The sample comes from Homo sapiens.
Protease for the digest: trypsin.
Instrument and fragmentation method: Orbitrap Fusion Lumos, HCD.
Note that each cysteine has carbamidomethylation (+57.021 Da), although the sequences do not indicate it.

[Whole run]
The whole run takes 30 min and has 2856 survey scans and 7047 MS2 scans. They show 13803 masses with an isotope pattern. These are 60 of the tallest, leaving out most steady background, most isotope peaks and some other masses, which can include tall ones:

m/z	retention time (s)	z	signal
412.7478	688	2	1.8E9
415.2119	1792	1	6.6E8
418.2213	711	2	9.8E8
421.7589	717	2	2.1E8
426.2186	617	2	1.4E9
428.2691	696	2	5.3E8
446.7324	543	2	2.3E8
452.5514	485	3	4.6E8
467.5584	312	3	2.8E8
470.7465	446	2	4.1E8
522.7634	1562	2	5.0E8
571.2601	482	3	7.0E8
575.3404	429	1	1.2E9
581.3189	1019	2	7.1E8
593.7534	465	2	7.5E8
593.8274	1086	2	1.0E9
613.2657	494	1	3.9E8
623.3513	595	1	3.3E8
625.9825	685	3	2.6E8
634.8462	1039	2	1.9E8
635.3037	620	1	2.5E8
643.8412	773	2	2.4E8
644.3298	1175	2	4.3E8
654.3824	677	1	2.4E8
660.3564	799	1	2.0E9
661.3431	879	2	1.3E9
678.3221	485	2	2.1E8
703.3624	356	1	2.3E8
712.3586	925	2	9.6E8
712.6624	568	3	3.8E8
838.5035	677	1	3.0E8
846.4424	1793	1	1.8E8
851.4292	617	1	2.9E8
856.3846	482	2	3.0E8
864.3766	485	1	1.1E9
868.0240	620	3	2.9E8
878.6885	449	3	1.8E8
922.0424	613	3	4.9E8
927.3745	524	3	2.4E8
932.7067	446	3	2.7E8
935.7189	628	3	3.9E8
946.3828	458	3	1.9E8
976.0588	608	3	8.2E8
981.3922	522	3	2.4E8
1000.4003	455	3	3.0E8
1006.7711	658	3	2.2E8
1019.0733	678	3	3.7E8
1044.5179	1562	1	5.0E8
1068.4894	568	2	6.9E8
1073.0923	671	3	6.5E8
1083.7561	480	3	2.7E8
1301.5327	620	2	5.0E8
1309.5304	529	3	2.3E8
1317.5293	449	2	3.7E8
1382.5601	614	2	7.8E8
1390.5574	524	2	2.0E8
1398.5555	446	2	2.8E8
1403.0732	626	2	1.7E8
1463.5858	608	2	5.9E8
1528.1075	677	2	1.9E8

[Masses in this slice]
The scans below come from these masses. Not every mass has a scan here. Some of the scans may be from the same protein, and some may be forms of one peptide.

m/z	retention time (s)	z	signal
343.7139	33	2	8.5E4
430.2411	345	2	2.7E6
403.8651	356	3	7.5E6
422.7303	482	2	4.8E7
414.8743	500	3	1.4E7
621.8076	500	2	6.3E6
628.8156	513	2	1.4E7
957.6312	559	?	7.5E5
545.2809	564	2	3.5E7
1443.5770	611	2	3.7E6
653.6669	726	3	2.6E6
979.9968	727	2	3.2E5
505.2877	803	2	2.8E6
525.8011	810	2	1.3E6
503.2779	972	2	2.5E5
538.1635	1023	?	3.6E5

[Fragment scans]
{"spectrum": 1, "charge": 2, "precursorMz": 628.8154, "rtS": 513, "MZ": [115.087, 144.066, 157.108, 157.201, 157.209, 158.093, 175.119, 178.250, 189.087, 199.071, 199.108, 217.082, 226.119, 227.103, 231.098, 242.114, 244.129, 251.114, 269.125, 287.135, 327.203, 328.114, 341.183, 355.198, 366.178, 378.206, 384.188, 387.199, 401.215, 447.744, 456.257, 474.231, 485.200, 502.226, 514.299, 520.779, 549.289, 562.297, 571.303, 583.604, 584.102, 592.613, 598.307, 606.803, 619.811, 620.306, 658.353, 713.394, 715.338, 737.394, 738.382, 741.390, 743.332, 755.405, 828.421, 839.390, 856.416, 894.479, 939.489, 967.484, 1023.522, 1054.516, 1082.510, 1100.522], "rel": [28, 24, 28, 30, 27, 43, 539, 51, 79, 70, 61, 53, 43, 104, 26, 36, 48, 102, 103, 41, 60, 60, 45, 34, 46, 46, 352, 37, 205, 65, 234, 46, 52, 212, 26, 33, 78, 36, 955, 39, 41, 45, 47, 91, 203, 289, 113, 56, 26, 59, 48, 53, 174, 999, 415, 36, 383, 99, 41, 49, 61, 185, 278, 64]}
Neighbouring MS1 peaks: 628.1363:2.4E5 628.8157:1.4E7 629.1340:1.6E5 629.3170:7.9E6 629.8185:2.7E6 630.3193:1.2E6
Sequences that fit: no peptide assigned

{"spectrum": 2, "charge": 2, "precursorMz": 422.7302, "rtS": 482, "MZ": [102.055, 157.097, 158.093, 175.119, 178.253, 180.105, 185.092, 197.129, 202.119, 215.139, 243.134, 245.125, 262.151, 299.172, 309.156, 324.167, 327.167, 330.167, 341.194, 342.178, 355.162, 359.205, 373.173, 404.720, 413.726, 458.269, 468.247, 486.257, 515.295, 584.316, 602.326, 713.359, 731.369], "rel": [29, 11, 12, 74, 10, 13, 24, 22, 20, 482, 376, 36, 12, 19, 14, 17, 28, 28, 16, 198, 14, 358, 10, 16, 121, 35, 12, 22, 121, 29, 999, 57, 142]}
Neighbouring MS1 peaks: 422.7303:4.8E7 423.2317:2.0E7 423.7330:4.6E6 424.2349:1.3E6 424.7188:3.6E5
Sequences that fit:
1. LESGVPSR [almost certain, 99%]
Identified fragments: 102.055 = immonium E, 157.097 = int. GV, 158.093 = y1-NH3, 175.119 = y1, 185.092 = int. PS, 197.129 = int. VP, 215.139 = a2, 243.134 = b2, 245.125 = y2-NH3, 262.151 = y2, 330.167 = b3, 341.194 = y3-H2O, 342.178 = y3-NH3, 359.205 = y3, 373.173 = int. ESGV, 413.726 = prec-H2O++, 458.269 = y4, 468.247 = b5-H2O, 486.257 = b5, 515.295 = y5, 584.316 = y6-H2O, 602.326 = y6, 713.359 = y7-H2O, 731.369 = y7

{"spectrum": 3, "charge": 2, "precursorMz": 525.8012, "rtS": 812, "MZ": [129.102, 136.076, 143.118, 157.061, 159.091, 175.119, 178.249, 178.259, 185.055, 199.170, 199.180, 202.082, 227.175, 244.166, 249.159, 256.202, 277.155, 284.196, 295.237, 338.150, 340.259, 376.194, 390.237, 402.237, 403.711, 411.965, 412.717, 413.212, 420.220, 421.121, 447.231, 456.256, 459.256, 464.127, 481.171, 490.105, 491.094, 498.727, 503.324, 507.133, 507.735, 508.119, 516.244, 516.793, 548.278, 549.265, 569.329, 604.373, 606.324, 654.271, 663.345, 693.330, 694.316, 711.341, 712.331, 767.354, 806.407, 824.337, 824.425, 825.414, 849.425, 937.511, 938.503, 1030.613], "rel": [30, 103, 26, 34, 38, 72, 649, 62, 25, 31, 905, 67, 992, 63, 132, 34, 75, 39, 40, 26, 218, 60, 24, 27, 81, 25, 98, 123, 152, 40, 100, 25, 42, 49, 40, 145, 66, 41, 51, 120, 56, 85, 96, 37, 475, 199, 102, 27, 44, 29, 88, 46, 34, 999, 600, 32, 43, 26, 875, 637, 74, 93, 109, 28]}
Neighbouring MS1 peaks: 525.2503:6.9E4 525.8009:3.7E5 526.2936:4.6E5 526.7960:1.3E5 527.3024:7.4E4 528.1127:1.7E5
Sequences that fit:
1. LLIYGASSRA [almost certain, 99%]
Identified fragments: 136.076 = immonium Y, 199.180 = a2, 227.175 = b2, 249.159 = int. IY-CO, 277.155 = int. IY, 340.259 = b3, 390.237 = int. LIY, 403.711 = y8-H2O++, 412.717 = y8++, 420.220 = y4, 503.324 = b4, 516.793 = prec-H2O++, 548.278 = y6, 693.330 = y7-H2O, 694.316 = y7-NH3, 711.341 = y7, 824.425 = y8, 937.511 = y9

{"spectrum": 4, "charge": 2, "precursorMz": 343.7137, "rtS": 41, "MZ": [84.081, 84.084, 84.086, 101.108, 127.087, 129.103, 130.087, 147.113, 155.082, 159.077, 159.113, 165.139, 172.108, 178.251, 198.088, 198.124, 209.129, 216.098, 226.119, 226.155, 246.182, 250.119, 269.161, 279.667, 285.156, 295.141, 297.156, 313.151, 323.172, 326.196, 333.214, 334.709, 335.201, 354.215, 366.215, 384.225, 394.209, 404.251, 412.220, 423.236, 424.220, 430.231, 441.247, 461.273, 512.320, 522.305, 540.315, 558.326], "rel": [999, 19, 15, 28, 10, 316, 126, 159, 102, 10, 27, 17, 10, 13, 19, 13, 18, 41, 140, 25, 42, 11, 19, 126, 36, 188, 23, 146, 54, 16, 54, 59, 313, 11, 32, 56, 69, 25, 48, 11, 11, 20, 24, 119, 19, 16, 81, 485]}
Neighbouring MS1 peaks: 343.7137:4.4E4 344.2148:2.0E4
Sequences that fit:
1. KPGASVK [almost certain, 99%]
Identified fragments: 84.081 = immonium K-NH3, 101.108 = a1, 127.087 = int. PG-CO, 129.103 = y1-H2O, 130.087 = y1-NH3, 147.113 = y1, 155.082 = int. PG, 159.077 = int. AS, 198.088 = int. GAS-H2O, 209.129 = b2-NH3, 216.098 = int. GAS, 226.119 = int. PGA, 226.155 = b2, 246.182 = y2, 279.667 = y6++, 313.151 = int. PGAS, 333.214 = y3, 334.709 = prec-H2O++, 335.201 = prec-NH3++, 354.215 = b4, 404.251 = y4, 412.220 = int. PGASV, 423.236 = b5-H2O, 424.220 = b5-NH3, 441.247 = b5, 461.273 = y5, 512.320 = a6, 522.305 = b6-H2O, 540.315 = b6, 558.326 = y6

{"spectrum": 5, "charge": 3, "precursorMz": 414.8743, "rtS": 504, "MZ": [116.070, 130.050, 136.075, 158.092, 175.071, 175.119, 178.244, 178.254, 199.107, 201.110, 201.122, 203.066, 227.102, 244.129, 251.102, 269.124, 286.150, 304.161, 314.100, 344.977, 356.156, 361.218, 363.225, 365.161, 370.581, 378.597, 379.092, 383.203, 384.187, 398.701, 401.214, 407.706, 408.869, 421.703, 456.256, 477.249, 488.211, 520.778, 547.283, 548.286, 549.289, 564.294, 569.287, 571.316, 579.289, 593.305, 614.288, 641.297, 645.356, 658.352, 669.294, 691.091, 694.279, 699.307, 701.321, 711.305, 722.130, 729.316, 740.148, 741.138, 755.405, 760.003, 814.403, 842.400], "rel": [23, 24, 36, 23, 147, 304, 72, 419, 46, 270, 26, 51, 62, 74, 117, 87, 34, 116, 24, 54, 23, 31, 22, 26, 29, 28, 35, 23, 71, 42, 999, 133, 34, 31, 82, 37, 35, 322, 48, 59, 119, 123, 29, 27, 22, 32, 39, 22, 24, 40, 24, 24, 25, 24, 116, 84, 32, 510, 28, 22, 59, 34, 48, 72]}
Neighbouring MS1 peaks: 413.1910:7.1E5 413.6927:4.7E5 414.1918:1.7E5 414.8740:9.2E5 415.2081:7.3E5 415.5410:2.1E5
Sequences that fit:
1. DSERPSGIPER [almost certain, 99%]
Identified fragments: 158.092 = y1-NH3, 175.071 = a2, 175.119 = y1, 199.107 = int. PE-CO, 201.110 = y3++, 203.066 = b2, 227.102 = int. PE, 286.150 = y2-H2O, 304.161 = y2, 314.100 = b3-H2O, 356.156 = b7-H2O++, 365.161 = b7++, 383.203 = y3-H2O, 384.187 = y3-NH3, 401.214 = y3, 408.869 = prec-H2O+++, 421.703 = b8++, 456.256 = y8++, 488.211 = b4, 520.778 = y9++, 564.294 = y10++, 571.316 = y5, 658.352 = y6, 701.321 = a7, 711.305 = b7-H2O, 729.316 = b7, 755.405 = y7, 814.403 = a8, 842.400 = b8

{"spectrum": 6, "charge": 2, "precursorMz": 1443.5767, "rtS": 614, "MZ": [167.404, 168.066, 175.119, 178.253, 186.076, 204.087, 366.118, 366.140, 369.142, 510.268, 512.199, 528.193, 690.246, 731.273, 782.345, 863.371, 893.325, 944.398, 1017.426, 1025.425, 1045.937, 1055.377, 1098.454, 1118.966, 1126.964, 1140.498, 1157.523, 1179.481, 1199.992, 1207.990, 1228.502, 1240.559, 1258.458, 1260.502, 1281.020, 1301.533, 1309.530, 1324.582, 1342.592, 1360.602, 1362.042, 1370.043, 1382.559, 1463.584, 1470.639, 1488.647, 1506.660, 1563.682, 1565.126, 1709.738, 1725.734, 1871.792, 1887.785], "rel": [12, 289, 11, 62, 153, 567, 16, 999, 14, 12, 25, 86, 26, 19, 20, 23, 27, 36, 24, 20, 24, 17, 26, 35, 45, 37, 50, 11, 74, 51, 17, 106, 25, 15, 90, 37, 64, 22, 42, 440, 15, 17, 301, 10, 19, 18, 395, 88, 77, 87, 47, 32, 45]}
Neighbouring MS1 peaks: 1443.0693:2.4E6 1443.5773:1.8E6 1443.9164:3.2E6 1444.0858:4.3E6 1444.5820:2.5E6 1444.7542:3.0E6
Sequences that fit:
1. EEQFN[Glycan:HexNAc3Hex6Fuc1]STFR picked at isotope +1 [highly likely, 90%]
Identified fragments: 168.066 = HexNAc-2H2O, 175.119 = y1, 186.076 = HexNAc-H2O, 204.087 = HexNAc, 366.140 = HexHexNAc, 369.142 = b3-H2O, 510.268 = y4, 512.199 = HexHexNAcFuc, 528.193 = Hex2HexNAc, 782.345 = Y2++, 863.371 = Y3++, 944.398 = Y4++, 1025.425 = Y5++, 1157.523 = Y0, 1360.602 = Y1, 1506.660 = Y1+Fuc, 1563.682 = Y2, 1709.738 = Y2+Fuc, 1725.734 = Y3, 1887.785 = Y4

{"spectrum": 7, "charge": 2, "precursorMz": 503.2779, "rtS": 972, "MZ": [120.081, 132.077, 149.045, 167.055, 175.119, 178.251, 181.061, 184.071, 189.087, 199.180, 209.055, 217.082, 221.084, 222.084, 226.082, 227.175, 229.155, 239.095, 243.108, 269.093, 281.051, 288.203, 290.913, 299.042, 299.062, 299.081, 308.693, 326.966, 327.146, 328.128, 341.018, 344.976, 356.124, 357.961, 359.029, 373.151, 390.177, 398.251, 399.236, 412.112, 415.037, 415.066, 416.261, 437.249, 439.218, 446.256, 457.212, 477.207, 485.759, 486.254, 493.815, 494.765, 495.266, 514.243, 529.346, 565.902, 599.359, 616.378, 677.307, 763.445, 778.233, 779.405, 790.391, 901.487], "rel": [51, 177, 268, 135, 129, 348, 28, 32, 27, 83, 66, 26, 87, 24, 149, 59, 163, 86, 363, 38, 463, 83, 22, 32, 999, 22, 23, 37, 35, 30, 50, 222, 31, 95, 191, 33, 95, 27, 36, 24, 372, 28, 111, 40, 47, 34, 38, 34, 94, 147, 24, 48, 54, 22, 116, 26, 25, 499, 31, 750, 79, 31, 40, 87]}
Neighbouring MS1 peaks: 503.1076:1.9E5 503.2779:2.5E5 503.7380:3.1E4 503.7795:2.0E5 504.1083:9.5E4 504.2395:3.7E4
Sequences that fit: unassigned

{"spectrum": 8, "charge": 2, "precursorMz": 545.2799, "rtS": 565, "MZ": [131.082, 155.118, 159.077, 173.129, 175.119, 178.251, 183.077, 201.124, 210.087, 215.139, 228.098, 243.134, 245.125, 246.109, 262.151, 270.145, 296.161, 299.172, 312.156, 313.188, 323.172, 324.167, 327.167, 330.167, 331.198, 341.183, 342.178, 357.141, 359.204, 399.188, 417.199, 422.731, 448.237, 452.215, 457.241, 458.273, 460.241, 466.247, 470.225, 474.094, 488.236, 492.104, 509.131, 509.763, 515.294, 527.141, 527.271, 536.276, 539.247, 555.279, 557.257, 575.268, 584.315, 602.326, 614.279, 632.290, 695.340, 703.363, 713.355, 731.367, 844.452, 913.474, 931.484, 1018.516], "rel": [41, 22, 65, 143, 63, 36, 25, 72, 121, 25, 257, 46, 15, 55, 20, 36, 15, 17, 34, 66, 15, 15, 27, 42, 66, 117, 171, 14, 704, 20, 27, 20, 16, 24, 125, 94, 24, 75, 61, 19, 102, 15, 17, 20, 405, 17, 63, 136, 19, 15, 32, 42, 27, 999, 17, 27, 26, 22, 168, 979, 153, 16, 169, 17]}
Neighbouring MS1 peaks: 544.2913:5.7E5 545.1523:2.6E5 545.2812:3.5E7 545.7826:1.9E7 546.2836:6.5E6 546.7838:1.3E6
Against scan 2, this peptide measures about 245.10 Da heavier. Recurring here: that scan's y1, y2, y3, y4, y5 and y6. Shifted by that mass: that scan's b2 to 488.236 (b5 here), b3 to 575.268 (b6 here).
Sequences that fit:
1. ASSLESGVPSR [almost certain, 99%]
Identified fragments: 131.082 = a2, 159.077 = b2, 173.129 = int. SL-CO, 175.119 = y1, 201.124 = int. SL, 215.139 = int. LE-CO, 228.098 = b3-H2O, 243.134 = int. LE, 245.125 = y2-NH3, 246.109 = b3, 262.151 = y2, 312.156 = int. SLE-H2O, 330.167 = int. SLE, 341.183 = b4-H2O, 342.178 = y3-NH3, 359.204 = y3, 417.199 = int. SSLE, 422.731 = y8++, 457.241 = y9-H2O++, 458.273 = y4, 460.241 = a5, 466.247 = y9++, 470.225 = b5-H2O, 488.236 = b5, 509.763 = y10++, 515.294 = y5, 536.276 = prec-H2O++, 557.257 = b6-H2O, 575.268 = b6, 584.315 = y6-H2O, 602.326 = y6, 614.279 = b7-H2O, 632.290 = b7, 844.452 = y8, 913.474 = y9-H2O, 931.484 = y9, 1018.516 = y10

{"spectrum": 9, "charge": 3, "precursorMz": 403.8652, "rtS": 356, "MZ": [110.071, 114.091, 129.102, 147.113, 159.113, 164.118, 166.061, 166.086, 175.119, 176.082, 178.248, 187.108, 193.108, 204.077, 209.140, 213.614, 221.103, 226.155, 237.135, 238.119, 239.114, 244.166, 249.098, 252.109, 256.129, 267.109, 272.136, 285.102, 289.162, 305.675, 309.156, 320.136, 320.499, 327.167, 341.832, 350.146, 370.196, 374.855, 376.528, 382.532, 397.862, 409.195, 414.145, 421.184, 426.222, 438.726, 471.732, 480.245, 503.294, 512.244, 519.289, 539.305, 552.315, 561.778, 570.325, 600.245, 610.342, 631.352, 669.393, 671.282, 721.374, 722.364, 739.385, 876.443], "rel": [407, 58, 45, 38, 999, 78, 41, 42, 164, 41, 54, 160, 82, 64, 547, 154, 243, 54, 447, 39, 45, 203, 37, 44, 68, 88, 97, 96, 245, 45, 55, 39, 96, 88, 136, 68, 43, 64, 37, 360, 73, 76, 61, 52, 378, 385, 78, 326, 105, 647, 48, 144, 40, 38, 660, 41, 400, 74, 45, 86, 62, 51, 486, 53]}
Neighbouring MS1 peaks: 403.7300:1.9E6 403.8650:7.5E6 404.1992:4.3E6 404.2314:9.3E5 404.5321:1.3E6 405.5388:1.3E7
Sequences that fit:
1. SVM[Oxidation]HEALHNR [almost certain, 99%]
Identified fragments: 110.071 = immonium H, 159.113 = a2, 175.119 = y1, 187.108 = b2, 213.614 = y3++, 239.114 = int. HE-CO, 249.098 = int. HE-H2O, 252.109 = int. HN, 267.109 = int. HE, 272.136 = y2-NH3, 285.102 = int. M[Oxidation]H, 289.162 = y2, 305.675 = y5++, 341.832 = y8+++, 370.196 = y6++, 374.855 = y9+++, 382.532 = prec-CH4SO+++, 397.862 = prec-H2O+++, 409.195 = y3-NH3, 414.145 = int. M[Oxidation]HE, 426.222 = y3, 438.726 = y7++, 480.245 = y8-CH4SO++, 512.244 = y8++, 539.305 = y4, 561.778 = y9++, 600.245 = b5, 610.342 = y5, 671.282 = b6, 721.374 = y6-H2O, 722.364 = y6-NH3, 739.385 = y6, 876.443 = y7

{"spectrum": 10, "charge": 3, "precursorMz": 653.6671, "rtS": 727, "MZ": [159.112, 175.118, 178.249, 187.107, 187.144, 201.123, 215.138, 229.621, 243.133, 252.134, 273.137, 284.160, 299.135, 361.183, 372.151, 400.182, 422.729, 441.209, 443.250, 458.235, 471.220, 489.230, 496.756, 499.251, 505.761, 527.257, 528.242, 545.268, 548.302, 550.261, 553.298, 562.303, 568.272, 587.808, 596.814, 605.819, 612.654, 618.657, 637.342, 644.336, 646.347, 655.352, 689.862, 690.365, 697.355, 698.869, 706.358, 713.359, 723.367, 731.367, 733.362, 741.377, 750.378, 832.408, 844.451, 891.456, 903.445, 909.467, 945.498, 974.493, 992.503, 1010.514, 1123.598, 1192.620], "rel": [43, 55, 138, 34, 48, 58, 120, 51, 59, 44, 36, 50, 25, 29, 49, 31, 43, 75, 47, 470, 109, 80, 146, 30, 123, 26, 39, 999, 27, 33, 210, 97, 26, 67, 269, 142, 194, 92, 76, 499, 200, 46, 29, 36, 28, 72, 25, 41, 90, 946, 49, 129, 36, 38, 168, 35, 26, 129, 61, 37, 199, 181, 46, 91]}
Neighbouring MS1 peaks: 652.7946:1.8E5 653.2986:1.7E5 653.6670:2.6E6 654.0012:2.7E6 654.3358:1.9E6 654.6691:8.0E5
Sequences that fit:
1. GEIVMTQSPATLSVSPGER [highly likely, 90%]
Identified fragments: 159.112 = int. SV-CO, 175.118 = y1, 187.107 = int. SV, 187.144 = int. TL-CO, 201.123 = int. LS, 215.138 = int. TL, 229.621 = y4++, 243.133 = int. EI, 273.137 = y5++, 284.160 = int. VSP, 361.183 = y3, 422.729 = y8++, 441.209 = y4-NH3, 458.235 = y4, 527.257 = y5-H2O, 528.242 = y5-NH3, 545.268 = y5, 644.336 = y6, 706.358 = y14-H2O++, 713.359 = y7-H2O, 731.367 = y7, 844.451 = y8, 945.498 = y9

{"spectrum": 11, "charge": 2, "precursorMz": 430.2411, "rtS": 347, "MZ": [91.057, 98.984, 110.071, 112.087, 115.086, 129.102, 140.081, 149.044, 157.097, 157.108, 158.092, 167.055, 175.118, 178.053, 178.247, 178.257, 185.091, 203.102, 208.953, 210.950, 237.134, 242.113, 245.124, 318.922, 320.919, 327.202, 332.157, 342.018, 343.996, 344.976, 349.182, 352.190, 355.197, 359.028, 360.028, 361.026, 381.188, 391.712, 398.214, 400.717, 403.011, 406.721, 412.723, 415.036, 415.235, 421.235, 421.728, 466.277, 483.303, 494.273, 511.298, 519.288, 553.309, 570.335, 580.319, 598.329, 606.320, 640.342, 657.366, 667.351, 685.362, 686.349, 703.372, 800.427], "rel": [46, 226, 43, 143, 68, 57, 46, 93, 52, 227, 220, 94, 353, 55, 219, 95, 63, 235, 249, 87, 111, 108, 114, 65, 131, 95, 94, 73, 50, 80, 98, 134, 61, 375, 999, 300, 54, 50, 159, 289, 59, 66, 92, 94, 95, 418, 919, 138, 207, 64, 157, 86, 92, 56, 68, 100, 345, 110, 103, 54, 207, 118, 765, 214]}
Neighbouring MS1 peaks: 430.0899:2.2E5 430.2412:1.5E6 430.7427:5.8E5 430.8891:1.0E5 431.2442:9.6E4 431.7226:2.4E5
Sequences that fit: none found

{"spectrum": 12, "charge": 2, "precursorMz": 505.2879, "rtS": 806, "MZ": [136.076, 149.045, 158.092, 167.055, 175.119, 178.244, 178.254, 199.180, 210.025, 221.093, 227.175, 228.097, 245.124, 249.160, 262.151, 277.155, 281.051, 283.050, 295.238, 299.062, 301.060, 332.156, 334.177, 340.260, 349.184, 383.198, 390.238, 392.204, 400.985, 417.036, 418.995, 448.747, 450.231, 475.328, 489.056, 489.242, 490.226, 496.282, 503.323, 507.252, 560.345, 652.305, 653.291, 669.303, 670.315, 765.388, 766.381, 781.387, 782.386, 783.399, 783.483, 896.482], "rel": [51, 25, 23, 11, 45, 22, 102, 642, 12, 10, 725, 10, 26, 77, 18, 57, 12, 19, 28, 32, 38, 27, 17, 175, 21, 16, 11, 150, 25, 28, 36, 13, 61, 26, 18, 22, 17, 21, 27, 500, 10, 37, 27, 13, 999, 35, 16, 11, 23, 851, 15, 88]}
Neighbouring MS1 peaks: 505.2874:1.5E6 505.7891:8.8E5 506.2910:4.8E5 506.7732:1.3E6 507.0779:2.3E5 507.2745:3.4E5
Sequences that fit: unknown

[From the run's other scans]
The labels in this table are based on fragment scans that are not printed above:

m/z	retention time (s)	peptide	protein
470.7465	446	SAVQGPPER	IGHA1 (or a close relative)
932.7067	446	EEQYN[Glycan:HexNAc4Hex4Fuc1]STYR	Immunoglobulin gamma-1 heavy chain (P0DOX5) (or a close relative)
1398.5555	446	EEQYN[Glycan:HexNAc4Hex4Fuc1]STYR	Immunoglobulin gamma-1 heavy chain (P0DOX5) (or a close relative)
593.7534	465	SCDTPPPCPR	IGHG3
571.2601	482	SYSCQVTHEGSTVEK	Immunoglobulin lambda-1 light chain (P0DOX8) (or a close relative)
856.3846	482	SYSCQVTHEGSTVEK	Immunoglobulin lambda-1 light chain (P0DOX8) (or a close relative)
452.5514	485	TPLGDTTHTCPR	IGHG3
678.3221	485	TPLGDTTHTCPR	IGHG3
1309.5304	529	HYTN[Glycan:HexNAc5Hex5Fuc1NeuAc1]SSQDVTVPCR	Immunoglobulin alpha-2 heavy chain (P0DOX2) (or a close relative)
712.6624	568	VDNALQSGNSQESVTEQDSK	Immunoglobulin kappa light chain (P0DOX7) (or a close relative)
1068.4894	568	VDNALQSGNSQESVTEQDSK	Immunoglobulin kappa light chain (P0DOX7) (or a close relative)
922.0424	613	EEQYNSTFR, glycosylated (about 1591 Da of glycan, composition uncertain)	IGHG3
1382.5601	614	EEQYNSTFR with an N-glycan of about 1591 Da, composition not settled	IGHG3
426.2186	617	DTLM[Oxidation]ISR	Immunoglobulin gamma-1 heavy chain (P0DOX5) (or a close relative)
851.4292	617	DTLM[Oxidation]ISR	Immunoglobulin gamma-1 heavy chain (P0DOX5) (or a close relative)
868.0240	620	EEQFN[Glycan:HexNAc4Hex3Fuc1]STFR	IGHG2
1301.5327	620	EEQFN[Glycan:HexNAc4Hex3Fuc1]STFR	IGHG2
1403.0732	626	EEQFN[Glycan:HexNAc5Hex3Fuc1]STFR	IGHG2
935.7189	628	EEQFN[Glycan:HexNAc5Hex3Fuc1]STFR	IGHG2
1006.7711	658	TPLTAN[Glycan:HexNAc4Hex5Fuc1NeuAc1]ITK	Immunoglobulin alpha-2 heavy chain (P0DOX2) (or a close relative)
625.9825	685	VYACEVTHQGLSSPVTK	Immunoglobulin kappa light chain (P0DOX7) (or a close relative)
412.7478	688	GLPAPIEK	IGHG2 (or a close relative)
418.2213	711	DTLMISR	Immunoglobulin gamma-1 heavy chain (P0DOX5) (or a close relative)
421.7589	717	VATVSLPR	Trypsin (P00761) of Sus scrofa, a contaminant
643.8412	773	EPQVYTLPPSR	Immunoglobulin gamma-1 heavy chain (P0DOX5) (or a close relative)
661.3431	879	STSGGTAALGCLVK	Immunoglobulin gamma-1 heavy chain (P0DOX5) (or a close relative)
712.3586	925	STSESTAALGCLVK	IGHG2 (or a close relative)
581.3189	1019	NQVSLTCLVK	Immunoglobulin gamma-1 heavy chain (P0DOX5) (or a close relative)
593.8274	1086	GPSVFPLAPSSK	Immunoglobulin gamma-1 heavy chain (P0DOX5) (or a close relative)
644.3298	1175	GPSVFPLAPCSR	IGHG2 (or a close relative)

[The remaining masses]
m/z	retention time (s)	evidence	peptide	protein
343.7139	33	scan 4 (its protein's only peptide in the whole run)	KPGASVK	IGHV1-3 (or a close relative) (rests on one peptide)
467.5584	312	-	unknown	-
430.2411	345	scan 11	unknown	-
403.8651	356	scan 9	SVM[Oxidation]HEALHNR	IGHG3
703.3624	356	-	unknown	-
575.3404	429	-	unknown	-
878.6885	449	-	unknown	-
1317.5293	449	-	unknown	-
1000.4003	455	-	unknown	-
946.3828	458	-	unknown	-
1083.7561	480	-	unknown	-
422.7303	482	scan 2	LESGVPSR	Immunoglobulin kappa light chain (P0DOX7) (or a close relative)
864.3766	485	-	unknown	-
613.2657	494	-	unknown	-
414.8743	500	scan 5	DSERPSGIPER	IGLV3-27 (or a close relative)
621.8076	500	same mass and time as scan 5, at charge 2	DSERPSGIPER	IGLV3-27 (or a close relative)
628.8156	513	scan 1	unknown	-
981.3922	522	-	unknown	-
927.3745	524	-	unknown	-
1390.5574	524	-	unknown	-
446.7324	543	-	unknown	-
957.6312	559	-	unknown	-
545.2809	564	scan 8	ASSLESGVPSR	Immunoglobulin kappa light chain (P0DOX7) (or a close relative)
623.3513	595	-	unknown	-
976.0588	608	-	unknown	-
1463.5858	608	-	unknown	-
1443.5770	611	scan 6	EEQFN[Glycan:HexNAc3Hex6Fuc1]STFR picked at isotope +1	IGHG2
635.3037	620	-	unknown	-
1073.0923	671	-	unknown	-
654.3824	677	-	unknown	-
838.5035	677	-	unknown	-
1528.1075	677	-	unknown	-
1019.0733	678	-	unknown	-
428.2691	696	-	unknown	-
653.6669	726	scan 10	GEIVMTQSPATLSVSPGER	IGKV3D-15 (or a close relative)
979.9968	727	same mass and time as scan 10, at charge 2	GEIVMTQSPATLSVSPGER	IGKV3D-15 (or a close relative)
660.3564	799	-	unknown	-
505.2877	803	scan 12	unknown	-
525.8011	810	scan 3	LLIYGASSRA	IGKV3-20
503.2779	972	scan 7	unknown	-
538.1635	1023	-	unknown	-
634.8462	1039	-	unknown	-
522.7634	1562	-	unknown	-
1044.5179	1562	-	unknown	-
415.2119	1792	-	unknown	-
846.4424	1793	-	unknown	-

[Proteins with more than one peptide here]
- Scans 2 and 8: 2 peptides of Immunoglobulin kappa light chain (P0DOX7). These scans cover residues 51-61 of its 214 residues. Each could also come from a close relative.